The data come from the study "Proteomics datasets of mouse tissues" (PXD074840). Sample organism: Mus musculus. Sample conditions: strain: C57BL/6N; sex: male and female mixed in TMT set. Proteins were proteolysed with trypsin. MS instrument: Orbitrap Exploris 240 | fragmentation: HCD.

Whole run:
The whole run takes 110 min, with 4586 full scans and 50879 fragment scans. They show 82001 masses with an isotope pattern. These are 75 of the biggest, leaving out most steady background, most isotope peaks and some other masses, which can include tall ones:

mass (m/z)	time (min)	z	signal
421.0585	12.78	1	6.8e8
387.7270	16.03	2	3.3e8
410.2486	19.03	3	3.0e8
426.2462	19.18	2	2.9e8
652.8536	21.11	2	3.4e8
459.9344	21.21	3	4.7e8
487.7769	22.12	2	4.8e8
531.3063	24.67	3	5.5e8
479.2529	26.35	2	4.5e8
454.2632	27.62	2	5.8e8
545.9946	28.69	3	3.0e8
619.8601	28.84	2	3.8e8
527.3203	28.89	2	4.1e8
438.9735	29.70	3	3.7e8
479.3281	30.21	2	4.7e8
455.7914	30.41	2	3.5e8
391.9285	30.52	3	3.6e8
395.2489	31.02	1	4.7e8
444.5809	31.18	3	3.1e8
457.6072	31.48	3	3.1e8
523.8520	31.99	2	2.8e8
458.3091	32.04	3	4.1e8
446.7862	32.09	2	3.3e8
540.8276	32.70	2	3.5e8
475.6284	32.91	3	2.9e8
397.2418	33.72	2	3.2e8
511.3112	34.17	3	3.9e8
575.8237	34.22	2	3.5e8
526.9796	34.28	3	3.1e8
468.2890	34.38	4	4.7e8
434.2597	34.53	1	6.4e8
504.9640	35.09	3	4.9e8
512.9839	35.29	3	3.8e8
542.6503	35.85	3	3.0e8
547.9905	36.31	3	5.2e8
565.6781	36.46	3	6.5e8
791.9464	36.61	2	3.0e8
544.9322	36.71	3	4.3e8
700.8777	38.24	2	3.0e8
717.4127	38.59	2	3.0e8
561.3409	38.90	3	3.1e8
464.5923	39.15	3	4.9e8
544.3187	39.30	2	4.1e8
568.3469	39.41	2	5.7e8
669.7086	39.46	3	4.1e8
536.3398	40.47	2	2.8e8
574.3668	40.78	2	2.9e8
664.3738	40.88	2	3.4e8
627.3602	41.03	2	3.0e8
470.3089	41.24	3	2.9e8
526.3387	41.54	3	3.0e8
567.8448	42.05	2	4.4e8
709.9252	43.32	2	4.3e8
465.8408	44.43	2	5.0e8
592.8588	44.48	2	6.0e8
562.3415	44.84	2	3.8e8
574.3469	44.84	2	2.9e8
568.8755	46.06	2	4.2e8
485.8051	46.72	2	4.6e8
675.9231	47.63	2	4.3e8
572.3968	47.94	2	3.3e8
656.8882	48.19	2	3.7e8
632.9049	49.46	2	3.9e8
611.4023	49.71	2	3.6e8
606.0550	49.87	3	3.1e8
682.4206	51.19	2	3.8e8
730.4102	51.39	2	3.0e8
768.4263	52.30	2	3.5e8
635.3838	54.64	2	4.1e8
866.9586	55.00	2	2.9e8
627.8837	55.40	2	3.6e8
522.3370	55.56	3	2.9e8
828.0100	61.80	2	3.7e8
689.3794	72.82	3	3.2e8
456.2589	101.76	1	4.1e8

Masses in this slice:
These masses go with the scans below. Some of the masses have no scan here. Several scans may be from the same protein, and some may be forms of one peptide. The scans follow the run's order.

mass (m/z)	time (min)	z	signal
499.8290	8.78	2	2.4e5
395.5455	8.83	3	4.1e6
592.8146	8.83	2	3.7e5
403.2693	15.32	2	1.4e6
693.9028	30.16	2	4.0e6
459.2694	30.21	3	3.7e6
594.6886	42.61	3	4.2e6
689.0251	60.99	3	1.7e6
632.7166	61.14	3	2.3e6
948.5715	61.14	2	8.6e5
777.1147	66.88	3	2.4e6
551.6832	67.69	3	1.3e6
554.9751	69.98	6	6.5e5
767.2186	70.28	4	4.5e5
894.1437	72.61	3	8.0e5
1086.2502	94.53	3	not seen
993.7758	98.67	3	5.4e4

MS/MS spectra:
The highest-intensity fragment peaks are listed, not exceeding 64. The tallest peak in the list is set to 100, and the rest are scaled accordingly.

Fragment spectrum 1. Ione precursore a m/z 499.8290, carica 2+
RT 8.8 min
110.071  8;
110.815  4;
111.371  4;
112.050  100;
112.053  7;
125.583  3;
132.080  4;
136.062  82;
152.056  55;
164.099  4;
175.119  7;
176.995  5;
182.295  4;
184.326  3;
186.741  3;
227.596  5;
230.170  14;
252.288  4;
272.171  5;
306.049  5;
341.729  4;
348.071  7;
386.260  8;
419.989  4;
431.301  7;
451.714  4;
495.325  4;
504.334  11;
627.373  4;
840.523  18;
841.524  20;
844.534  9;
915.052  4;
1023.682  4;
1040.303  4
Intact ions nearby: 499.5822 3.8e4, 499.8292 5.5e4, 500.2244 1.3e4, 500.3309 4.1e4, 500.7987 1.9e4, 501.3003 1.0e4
Candidate sequences: none found

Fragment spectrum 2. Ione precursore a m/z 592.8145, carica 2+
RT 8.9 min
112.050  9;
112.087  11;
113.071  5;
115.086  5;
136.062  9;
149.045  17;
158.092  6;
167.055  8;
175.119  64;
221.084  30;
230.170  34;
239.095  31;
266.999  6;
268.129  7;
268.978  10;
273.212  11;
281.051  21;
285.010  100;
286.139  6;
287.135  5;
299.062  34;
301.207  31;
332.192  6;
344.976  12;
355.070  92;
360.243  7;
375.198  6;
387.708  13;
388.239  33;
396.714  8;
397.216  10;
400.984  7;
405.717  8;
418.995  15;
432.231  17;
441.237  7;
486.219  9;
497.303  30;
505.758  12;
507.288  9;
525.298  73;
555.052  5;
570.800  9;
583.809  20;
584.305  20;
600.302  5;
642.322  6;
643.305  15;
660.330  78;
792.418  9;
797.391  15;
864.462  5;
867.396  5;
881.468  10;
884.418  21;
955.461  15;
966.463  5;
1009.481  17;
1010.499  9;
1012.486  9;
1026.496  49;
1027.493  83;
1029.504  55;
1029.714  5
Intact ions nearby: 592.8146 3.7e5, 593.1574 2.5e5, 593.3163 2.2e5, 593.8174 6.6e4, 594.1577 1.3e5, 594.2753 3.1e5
Candidate sequences:
* [+229.1629]-ASHPSTAER [confident, 99%]
From: Mannosyl-oligosaccharide glucosidase (Mogs, Q80UM7)
Interpreted peaks:
m/z 175.12: y1 +R
m/z 375.20: y3 +AE
m/z 660.33: y6 +PST
m/z 797.39: y7 +H
m/z 884.42: y8 +S
m/z 301.21: b1 +[+229.1629]-A
m/z 388.24: b2 +S
m/z 525.30: b3 +H
m/z 405.72: b6++ +PST
m/z 881.47: b7 +A
m/z 441.24: b7++
m/z 505.76: b8++ +E
m/z 158.09: y1-NH3
m/z 287.14: y2-NH3
m/z 642.32: y6-H2O
m/z 643.31: y6-NH3
m/z 867.40: y8-NH3
m/z 507.29: b3-H2O
m/z 792.42: b6-H2O
m/z 396.71: b6-H2O++
m/z 432.23: b7-H2O++
m/z 273.21: a1
m/z 360.24: a2
m/z 497.30: a3
m/z 583.81: precursor-H2O++
m/z 584.31: precursor-NH3++
m/z 268.13: int. PST-H2O
m/z 286.14: int. PST
m/z 486.22: int. PSTAE
m/z 112.09: immonium R-NH3
m/z 230.17: cleaved tag

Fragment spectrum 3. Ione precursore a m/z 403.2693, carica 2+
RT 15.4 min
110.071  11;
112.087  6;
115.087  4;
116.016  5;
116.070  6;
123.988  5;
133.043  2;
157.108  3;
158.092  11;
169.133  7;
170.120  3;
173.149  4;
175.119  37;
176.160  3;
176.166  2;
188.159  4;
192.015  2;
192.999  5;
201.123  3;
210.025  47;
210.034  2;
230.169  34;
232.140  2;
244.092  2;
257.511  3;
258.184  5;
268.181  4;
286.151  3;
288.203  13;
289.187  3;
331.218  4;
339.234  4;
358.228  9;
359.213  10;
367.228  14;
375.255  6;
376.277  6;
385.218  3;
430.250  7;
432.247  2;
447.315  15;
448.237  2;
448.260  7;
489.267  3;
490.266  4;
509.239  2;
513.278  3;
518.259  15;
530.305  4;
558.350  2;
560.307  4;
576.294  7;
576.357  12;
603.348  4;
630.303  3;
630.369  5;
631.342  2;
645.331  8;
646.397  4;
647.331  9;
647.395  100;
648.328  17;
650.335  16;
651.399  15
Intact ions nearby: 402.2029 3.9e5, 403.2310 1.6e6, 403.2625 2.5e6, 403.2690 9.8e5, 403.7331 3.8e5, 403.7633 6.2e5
Candidate sequences: unknown

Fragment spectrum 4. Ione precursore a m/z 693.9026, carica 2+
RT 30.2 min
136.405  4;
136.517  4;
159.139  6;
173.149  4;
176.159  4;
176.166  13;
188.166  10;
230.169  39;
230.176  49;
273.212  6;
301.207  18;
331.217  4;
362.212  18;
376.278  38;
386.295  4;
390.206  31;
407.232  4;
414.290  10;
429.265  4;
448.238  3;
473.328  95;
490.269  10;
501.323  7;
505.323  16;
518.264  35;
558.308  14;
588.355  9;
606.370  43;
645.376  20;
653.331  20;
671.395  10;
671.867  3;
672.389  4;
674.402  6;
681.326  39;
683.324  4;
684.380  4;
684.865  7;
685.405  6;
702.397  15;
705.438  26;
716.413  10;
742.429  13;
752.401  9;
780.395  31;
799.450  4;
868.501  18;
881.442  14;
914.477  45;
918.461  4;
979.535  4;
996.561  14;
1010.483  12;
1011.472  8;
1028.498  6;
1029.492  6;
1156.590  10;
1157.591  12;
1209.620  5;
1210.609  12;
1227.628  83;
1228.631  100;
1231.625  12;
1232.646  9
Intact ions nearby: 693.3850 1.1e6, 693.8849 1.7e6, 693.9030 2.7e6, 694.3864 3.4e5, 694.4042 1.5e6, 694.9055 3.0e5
Candidate sequences:
* [+229.1629]-ALSSNPDPK[+229.1629] [confident, 99%]
From: 3-oxoacyl-[acyl-carrier-protein] synthase, mitochondrial (Oxsm, Q9D404)
Interpreted peaks:
m/z 376.28: y1 +K[+229.1629]
m/z 473.33: y2 +P
m/z 685.41: y4 +PD
m/z 301.21: b1 +[+229.1629]-A
m/z 414.29: b2 +L
m/z 501.32: b3 +S
m/z 588.36: b4 +S
m/z 702.40: b5 +N
m/z 799.45: b6 +P
m/z 914.48: b7 +D
m/z 684.38: b5-H2O
m/z 273.21: a1
m/z 386.30: a2
m/z 674.40: a5
m/z 230.17: cleaved tag

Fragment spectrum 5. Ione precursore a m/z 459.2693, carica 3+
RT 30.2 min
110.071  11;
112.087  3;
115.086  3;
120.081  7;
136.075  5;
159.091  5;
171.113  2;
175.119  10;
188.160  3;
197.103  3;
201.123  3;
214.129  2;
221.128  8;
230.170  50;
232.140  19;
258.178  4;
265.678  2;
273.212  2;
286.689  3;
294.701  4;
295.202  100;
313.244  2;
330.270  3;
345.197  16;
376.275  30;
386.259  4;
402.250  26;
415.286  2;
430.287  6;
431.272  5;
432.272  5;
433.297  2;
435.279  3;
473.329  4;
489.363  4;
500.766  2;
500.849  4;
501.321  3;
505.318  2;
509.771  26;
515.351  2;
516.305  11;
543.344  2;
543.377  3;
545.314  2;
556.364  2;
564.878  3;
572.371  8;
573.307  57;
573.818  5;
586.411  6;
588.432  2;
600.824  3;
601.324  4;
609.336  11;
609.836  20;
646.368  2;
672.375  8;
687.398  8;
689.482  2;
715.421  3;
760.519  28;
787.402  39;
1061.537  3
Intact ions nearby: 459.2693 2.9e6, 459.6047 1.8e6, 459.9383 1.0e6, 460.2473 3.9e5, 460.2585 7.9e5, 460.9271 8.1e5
Candidate sequences:
* [+229.1629]-DLDVDGRK[+229.1629] [fairly confident, 95%]
From: Phosphatidylcholine transfer protein (Pctp, Q5SV41)
Interpreted peaks:
m/z 376.28: y1 +K[+229.1629]
m/z 295.20: y3++ +GR
m/z 402.25: y5++ +VD
m/z 516.31: y7++ +LD
m/z 345.20: b1 +[+229.1629]-D
m/z 573.31: b3 +LD
m/z 672.38: b4 +V
m/z 787.40: b5 +D
m/z 500.77: b7++ +GR
m/z 515.35: y2-NH3
m/z 258.18: y2-NH3++
m/z 572.37: y3-NH3
m/z 286.69: y3-NH3++
m/z 687.40: y4-NH3
m/z 430.29: a2
m/z 545.31: a3
m/z 214.13: int. GR
m/z 112.09: immonium R-NH3
m/z 230.17: cleaved tag

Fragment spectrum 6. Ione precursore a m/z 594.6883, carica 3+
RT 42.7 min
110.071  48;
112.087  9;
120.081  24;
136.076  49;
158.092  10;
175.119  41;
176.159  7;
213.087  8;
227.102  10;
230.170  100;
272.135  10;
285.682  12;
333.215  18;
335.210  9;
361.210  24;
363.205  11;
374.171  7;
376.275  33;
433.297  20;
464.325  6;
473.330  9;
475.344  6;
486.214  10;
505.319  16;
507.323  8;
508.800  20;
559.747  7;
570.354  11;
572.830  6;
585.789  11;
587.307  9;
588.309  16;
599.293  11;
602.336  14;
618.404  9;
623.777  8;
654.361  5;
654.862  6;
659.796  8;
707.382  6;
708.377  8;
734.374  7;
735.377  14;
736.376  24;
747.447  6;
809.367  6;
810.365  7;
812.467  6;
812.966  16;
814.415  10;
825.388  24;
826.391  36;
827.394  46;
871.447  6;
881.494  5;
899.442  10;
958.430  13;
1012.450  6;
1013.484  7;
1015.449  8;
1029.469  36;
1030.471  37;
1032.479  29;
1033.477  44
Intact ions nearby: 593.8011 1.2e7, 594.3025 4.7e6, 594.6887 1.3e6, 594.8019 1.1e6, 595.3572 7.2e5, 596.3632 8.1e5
Candidate sequences:
* [+229.1629]-K[+229.1629]QWDQYVK[+229.1629] [fairly confident, 90%]
From: Phosphatidylcholine transfer protein (Pctp, Q5SV41)
Interpreted peaks:
m/z 376.28: y1 +K[+229.1629]
m/z 475.34: y2 +V
m/z 881.49: y5 +DQY
m/z 508.80: b4++
m/z 572.83: b5++ +Q
m/z 654.36: b6++ +Y
m/z 136.08: immonium Y
m/z 230.17: cleaved tag
m/z 654.86: b6++ iso1
Probable co-eluting peptide: [+229.1629]-MPEFYNR (2+), giving y1 175.12, b3 587.31, y4 599.29, b4 734.37, y6 825.39

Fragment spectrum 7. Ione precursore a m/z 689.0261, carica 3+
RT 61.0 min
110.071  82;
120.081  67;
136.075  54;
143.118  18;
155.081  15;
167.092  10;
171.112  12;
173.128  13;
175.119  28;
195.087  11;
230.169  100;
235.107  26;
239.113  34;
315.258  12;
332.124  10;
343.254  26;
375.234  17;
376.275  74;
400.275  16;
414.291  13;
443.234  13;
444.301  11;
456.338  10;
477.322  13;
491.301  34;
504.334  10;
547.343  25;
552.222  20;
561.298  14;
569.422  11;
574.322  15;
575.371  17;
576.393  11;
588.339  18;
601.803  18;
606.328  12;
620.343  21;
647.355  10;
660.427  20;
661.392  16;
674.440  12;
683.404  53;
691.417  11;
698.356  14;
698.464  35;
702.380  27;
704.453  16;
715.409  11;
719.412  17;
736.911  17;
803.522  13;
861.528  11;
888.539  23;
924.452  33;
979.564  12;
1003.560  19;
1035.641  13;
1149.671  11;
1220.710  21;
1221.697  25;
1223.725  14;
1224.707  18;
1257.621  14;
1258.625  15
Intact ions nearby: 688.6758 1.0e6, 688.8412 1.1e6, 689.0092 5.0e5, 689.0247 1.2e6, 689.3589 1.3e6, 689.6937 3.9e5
Candidate sequences:
* [+229.1629]-ALC[+57.0215]QITDSTMLQAVER [fairly confident, 90%]
From: Coatomer subunit gamma-1 (Copg1, Q9QZE5)
Interpreted peaks:
m/z 175.12: y1 +R
m/z 715.41: y6
m/z 414.29: b2 +[+229.1629]-AL
m/z 574.32: b3 +C[+57.0215]
m/z 702.38: b4 +Q
m/z 230.17: cleaved tag
Probable co-eluting peptide: [+229.1629]-GLFIIDDK[+229.1629] (2+), giving y1 376.28, b2 400.28, y2 491.30, b3 547.34, y3 606.33, b4 660.43, y4 719.41, b6 888.54, y6 979.56, b7 1003.56

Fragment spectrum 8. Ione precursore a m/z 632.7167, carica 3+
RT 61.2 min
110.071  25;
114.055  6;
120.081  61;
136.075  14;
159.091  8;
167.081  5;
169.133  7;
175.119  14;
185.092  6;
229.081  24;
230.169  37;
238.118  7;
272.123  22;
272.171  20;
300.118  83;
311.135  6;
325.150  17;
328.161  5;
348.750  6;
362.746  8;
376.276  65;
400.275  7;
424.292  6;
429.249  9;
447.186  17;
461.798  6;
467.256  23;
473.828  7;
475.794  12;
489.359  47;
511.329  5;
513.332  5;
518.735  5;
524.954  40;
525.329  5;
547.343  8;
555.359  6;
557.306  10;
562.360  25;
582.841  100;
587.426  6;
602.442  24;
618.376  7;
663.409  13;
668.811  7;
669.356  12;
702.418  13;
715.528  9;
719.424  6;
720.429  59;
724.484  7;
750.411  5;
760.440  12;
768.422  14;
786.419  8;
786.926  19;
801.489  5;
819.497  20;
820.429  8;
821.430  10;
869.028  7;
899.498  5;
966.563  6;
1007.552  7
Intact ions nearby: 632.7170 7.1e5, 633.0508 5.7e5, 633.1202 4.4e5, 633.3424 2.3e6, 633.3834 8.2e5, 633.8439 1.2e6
Candidate sequences:
* QAQIEVVPSASALIIK[+229.1629] [fairly confident, 90%]
From: Large ribosomal subunit protein uL11 (Rpl12, P35979)
Interpreted peaks:
m/z 376.28: y1 +K[+229.1629]
m/z 489.36: y2 +I
m/z 602.44: y3 +I
m/z 715.53: y4 +L
m/z 328.16: b3 +QAQ
m/z 669.36: b6 +IEV
m/z 768.42: b7 +V
m/z 311.14: b3-NH3
m/z 750.41: b7-H2O
m/z 230.17: cleaved tag

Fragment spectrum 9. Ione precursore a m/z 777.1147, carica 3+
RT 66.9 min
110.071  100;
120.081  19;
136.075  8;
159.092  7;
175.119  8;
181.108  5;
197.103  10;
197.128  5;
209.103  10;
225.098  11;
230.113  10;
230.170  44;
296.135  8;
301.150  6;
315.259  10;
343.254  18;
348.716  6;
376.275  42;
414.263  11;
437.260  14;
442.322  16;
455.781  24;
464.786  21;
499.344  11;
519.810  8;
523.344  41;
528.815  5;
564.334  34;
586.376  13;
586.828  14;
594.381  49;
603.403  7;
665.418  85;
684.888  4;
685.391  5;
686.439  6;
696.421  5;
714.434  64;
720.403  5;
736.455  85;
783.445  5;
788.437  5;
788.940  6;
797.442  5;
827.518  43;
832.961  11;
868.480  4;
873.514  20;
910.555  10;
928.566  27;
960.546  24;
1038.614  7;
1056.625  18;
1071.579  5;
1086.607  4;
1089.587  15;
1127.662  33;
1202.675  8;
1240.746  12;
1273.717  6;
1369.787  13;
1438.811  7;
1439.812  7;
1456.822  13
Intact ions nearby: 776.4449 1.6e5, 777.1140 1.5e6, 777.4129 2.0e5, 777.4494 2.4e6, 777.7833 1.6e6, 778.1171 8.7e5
Candidate sequences:
* [+229.1629]-LVGSQLTQALESHAAAFK[+229.1629] [confident, 99%]
From: Mannosyl-oligosaccharide glucosidase (Mogs, Q80UM7)
Interpreted peaks:
m/z 376.28: y1 +K[+229.1629]
m/z 523.34: y2 +F
m/z 594.38: y3 +A
m/z 665.42: y4 +A
m/z 736.46: y5 +A
m/z 873.51: y6 +H
m/z 437.26: y6++
m/z 960.55: y7 +S
m/z 1089.59: y8 +E
m/z 1202.68: y9 +L
m/z 1273.72: y10 +A
m/z 343.25: b1 +[+229.1629]-L
m/z 442.32: b2 +V
m/z 499.34: b3 +G
m/z 586.38: b4 +S
m/z 714.43: b5 +Q
m/z 827.52: b6 +L
m/z 928.57: b7 +T
m/z 1056.63: b8 +Q
m/z 1127.66: b9 +A
m/z 1240.75: b10 +L
m/z 1369.79: b11 +E
m/z 1456.82: b12 +S
m/z 797.44: b13++ +H
m/z 832.96: b14++ +A
m/z 868.48: b15++ +A
m/z 1071.58: y8-H2O
m/z 696.42: b5-H2O
m/z 910.56: b7-H2O
m/z 1038.61: b8-H2O
m/z 1438.81: b12-H2O
m/z 788.44: b13-H2O++
m/z 315.26: a1
m/z 686.44: a5
m/z 181.11: int. HA-CO
m/z 197.10: int. SH-CO
m/z 209.10: int. HA
m/z 225.10: int. SH
m/z 230.11: int. TQ
m/z 296.14: int. SHA
m/z 301.15: int. TQA
m/z 110.07: immonium H
m/z 120.08: immonium F
m/z 230.17: cleaved tag
m/z 788.94: b13-H2O++ iso1
m/z 1439.81: b12-H2O iso1

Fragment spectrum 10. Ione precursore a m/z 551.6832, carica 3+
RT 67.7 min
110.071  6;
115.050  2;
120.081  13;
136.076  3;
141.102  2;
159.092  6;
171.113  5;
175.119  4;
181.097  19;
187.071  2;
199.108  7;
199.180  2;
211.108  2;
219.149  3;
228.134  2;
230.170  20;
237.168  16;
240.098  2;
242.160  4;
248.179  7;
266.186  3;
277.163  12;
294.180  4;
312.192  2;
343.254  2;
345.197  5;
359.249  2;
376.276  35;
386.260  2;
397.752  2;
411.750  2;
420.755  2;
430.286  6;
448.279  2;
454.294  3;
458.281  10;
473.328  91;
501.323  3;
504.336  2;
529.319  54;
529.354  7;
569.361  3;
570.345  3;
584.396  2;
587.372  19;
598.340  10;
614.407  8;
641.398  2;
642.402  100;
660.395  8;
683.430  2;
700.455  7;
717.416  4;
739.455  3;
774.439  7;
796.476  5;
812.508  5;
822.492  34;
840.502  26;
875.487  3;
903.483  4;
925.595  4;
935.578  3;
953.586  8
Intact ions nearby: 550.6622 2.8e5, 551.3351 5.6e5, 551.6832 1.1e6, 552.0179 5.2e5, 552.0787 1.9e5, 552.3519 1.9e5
Candidate sequences:
* [+229.1629]-DLALPTLLNPK[+229.1629] [confident, 99%]
From: Mannosyl-oligosaccharide glucosidase (Mogs, Q80UM7)
Interpreted peaks:
m/z 376.28: y1 +K[+229.1629]
m/z 473.33: y2 +P
m/z 237.17: y2++
m/z 587.37: y3 +N
m/z 700.46: y4 +L
m/z 345.20: b1 +[+229.1629]-D
m/z 458.28: b2 +L
m/z 529.32: b3 +A
m/z 642.40: b4 +L
m/z 739.46: b5 +P
m/z 840.50: b6 +T
m/z 953.59: b7 +L
m/z 359.25: y1-NH3
m/z 569.36: y3-H2O
m/z 570.35: y3-NH3
m/z 683.43: y4-NH3
m/z 822.49: b6-H2O
m/z 935.58: b7-H2O
m/z 430.29: a2
m/z 501.32: a3
m/z 614.41: a4
m/z 812.51: a6
m/z 925.60: a7
m/z 171.11: int. PT-CO
m/z 181.10: int. PT-H2O
m/z 199.11: int. PT
m/z 228.13: int. LN
m/z 294.18: int. LPT-H2O
m/z 312.19: int. LPT
m/z 230.17: cleaved tag

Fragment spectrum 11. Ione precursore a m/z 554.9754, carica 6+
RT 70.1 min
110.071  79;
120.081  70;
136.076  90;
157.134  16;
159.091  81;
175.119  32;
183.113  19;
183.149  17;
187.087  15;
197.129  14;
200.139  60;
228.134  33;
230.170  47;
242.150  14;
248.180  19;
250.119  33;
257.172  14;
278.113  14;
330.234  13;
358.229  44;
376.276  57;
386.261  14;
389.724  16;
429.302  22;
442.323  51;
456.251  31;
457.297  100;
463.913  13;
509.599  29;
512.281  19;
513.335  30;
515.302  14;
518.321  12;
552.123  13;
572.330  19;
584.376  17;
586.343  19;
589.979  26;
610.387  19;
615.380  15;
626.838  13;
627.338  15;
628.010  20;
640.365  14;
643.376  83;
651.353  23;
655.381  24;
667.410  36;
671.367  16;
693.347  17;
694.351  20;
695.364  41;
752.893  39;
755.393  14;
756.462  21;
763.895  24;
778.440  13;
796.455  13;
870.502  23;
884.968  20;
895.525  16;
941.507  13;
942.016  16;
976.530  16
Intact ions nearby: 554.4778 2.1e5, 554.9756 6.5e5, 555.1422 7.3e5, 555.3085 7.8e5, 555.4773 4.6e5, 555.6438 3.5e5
Candidate sequences:
* [+229.1629]-GAVWLNINYLALGALHHYGHVEGPHK[+229.1629] [confident, 99%]
From: Mannosyl-oligosaccharide glucosidase (Mogs, Q80UM7)
Interpreted peaks:
m/z 376.28: y1 +K[+229.1629]
m/z 513.34: y2 +H
m/z 257.17: y2++
m/z 610.39: y3 +P
m/z 667.41: y4 +G
m/z 796.46: y5 +E
m/z 895.53: y6 +V
m/z 626.84: y9++ +YGH
m/z 695.36: y10++ +H
m/z 463.91: y10+++
m/z 763.90: y11++ +H
m/z 509.60: y11+++
m/z 589.98: y14+++ +GAL
m/z 976.53: y16++ +AL
m/z 651.35: y16+++
m/z 358.23: b2 +[+229.1629]-GA
m/z 457.30: b3 +V
m/z 643.38: b4 +W
m/z 756.46: b5 +L
m/z 870.50: b6 +N
m/z 778.44: y5-H2O
m/z 389.72: y5-H2O++
m/z 330.23: a2
m/z 429.30: a3
m/z 615.38: a4
m/z 200.14: int. LN-CO
m/z 228.13: int. LN
m/z 242.15: int. ALG
m/z 250.12: int. NY-CO
m/z 278.11: int. NY
m/z 110.07: immonium H
m/z 136.08: immonium Y
m/z 159.09: immonium W
m/z 230.17: cleaved tag
m/z 627.34: y9++ iso1

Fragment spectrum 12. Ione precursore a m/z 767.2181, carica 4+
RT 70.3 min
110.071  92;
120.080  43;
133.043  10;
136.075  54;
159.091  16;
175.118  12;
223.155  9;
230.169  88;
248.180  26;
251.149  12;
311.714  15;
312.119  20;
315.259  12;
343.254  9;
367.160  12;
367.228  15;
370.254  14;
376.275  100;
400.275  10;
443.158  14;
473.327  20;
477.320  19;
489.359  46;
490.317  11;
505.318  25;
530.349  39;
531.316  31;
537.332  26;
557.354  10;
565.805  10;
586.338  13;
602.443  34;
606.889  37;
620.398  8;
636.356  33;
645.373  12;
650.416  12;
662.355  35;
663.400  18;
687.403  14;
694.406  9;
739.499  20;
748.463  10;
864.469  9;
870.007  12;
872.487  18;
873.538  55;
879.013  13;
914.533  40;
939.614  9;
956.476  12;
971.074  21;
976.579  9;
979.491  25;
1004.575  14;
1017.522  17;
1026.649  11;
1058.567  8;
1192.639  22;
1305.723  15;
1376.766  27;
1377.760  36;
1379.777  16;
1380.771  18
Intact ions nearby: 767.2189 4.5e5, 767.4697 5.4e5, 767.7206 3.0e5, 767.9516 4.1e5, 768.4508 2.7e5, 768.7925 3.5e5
Candidate sequences:
* [+229.1629]-QAIVDK[+229.1629]VPSVSSSALVSSLHLLK[+229.1629] [confident, 99%]
From: Coatomer subunit gamma-1 (Copg1, Q9QZE5)
Interpreted peaks:
m/z 376.28: y1 +K[+229.1629]
m/z 489.36: y2 +L
m/z 602.44: y3 +L
m/z 739.50: y4 +H
m/z 370.25: y4++
m/z 939.61: y6 +SL
m/z 1026.65: y7 +S
m/z 557.35: b6++
m/z 606.89: b7++ +V
m/z 748.46: b10++ +PSV
m/z 879.01: b13++ +SSS
m/z 914.53: b14++ +A
m/z 971.07: b15++ +L
m/z 505.32: y7-NH3++
m/z 870.01: b13-H2O++
m/z 477.32: int. LHLL
m/z 110.07: immonium H
m/z 230.17: cleaved tag

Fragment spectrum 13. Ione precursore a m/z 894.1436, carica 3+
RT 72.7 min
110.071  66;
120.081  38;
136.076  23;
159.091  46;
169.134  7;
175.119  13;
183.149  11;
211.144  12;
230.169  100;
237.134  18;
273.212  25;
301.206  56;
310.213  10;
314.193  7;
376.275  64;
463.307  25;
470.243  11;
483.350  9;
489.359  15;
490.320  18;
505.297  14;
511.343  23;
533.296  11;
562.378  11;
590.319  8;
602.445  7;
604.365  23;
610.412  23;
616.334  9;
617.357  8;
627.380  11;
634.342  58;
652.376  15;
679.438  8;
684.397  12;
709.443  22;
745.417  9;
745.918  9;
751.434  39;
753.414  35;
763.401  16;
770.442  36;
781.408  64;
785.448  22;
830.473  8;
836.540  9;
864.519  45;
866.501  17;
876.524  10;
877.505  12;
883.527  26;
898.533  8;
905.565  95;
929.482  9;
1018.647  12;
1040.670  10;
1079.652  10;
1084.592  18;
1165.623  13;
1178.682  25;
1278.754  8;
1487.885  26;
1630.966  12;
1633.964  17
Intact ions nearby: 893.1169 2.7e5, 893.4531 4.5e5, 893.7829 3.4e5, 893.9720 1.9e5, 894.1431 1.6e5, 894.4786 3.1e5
Candidate sequences:
* [+229.1629]-FGAVFLWDTGSSVGEITGHNK[+229.1629] [confident, 99%]
From: WD repeat-containing protein 1 (Wdr1, O88342)
Interpreted peaks:
m/z 376.28: y1 +K[+229.1629]
m/z 490.32: y2 +N
m/z 627.38: y3 +H
m/z 314.19: y3++
m/z 684.40: y4 +G
m/z 785.45: y5 +T
m/z 898.53: y6 +I
m/z 1084.59: y8 +GE
m/z 505.30: b3 +[+229.1629]-FGA
m/z 604.37: b4 +V
m/z 751.43: b5 +F
m/z 864.52: b6 +L
m/z 1165.62: b8 +WD
m/z 110.07: immonium H
m/z 120.08: immonium F
m/z 159.09: immonium W
m/z 230.17: cleaved tag

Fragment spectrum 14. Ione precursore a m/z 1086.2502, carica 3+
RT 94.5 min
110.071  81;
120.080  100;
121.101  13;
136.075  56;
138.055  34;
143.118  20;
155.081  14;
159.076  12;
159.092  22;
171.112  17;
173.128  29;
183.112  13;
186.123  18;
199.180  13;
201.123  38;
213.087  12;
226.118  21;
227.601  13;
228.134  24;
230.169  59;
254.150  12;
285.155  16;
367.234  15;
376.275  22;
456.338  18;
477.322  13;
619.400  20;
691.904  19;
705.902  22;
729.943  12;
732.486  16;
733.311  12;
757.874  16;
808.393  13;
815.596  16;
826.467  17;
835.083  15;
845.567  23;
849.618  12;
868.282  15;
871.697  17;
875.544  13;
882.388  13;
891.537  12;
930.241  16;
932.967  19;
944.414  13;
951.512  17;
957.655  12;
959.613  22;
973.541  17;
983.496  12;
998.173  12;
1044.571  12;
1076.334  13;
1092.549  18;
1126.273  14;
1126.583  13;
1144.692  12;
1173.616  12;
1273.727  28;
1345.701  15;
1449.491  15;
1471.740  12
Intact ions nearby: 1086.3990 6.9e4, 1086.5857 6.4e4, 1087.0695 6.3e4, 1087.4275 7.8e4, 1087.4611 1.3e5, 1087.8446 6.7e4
Candidate sequences:
* [+229.1629]-ILYLINQGEHLGTTEATEAFFAMTK[+229.1629] [confident, 99%]
From: Coatomer subunit gamma-1 (Copg1, Q9QZE5)
Interpreted peaks:
m/z 376.28: y1 +K[+229.1629]
m/z 477.32: y2 +T
m/z 826.47: y5 +FAM
m/z 973.54: y6 +F
m/z 1044.57: y7 +A
m/z 1173.62: y8 +E
m/z 1345.70: y10 +AT
m/z 456.34: b2 +[+229.1629]-IL
m/z 619.40: b3 +Y
m/z 732.49: b4 +L
m/z 845.57: b5 +I
m/z 959.61: b6 +N
m/z 1144.69: b8 +QG
m/z 1273.73: b9 +E
m/z 705.90: b10++ +H
m/z 983.50: y16-H2O++
m/z 143.12: int. LG-CO
m/z 159.08: int. GT
m/z 171.11: int. LG
m/z 228.13: int. IN
m/z 110.07: immonium H
m/z 120.08: immonium F
m/z 136.08: immonium Y
m/z 230.17: cleaved tag

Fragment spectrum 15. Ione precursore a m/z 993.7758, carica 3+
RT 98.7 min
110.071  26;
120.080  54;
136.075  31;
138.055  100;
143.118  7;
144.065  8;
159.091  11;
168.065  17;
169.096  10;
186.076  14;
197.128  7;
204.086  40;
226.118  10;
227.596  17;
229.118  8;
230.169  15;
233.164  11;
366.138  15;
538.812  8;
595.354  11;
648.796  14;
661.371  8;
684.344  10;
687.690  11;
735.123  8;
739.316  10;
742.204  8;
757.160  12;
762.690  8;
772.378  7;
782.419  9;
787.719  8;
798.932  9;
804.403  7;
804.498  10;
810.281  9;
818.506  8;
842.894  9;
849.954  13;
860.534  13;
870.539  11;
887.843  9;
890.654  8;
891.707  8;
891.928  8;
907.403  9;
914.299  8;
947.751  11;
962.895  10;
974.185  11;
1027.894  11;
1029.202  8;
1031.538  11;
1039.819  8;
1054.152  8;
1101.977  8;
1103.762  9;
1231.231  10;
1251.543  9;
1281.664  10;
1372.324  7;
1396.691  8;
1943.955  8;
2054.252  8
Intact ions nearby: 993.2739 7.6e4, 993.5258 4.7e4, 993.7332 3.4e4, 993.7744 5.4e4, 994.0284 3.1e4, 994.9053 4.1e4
Candidate sequences: no peptide assigned

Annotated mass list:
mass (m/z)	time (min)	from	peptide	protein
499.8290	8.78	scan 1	no label	-
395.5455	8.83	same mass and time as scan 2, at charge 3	[+229.1629]-ASHPSTAER	Mogs
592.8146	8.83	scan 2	[+229.1629]-ASHPSTAER	Mogs
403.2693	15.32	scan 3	no label	-
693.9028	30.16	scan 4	[+229.1629]-ALSSNPDPK[+229.1629]	Oxsm
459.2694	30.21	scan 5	[+229.1629]-DLDVDGRK[+229.1629]	Pctp
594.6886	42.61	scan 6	[+229.1629]-K[+229.1629]QWDQYVK[+229.1629]	Pctp
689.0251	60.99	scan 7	[+229.1629]-ALC[+57.0215]QITDSTMLQAVER	Copg1
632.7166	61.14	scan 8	QAQIEVVPSASALIIK[+229.1629]	Rpl12
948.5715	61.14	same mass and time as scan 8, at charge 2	QAQIEVVPSASALIIK[+229.1629]	Rpl12
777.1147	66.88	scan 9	[+229.1629]-LVGSQLTQALESHAAAFK[+229.1629]	Mogs
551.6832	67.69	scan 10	[+229.1629]-DLALPTLLNPK[+229.1629]	Mogs
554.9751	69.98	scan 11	[+229.1629]-GAVWLNINYLALGALHHYGHVEGPHK[+229.1629]	Mogs
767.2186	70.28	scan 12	[+229.1629]-QAIVDK[+229.1629]VPSVSSSALVSSLHLLK[+229.1629]	Copg1
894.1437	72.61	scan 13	[+229.1629]-FGAVFLWDTGSSVGEITGHNK[+229.1629]	Wdr1
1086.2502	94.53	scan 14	[+229.1629]-ILYLINQGEHLGTTEATEAFFAMTK[+229.1629]	Copg1
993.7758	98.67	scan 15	no label	-

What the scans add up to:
- Scans 2, 9, 10 and 11: 4 peptides of Mannosyl-oligosaccharide glucosidase (Mogs, Q80UM7). These scans cover residues 349-366, 563-573, 585-593 and 749-774 of its 834 residues.
- Scans 5 and 6: 2 peptides of Phosphatidylcholine transfer protein (Pctp, Q5SV41). These scans cover residues 79-86 and 122-129 of its 214 residues.
- Scans 7, 12 and 14: 3 peptides of Coatomer subunit gamma-1 (Copg1, Q9QZE5). These scans cover residues 51-75, 127-142 and 146-168 of its 874 residues.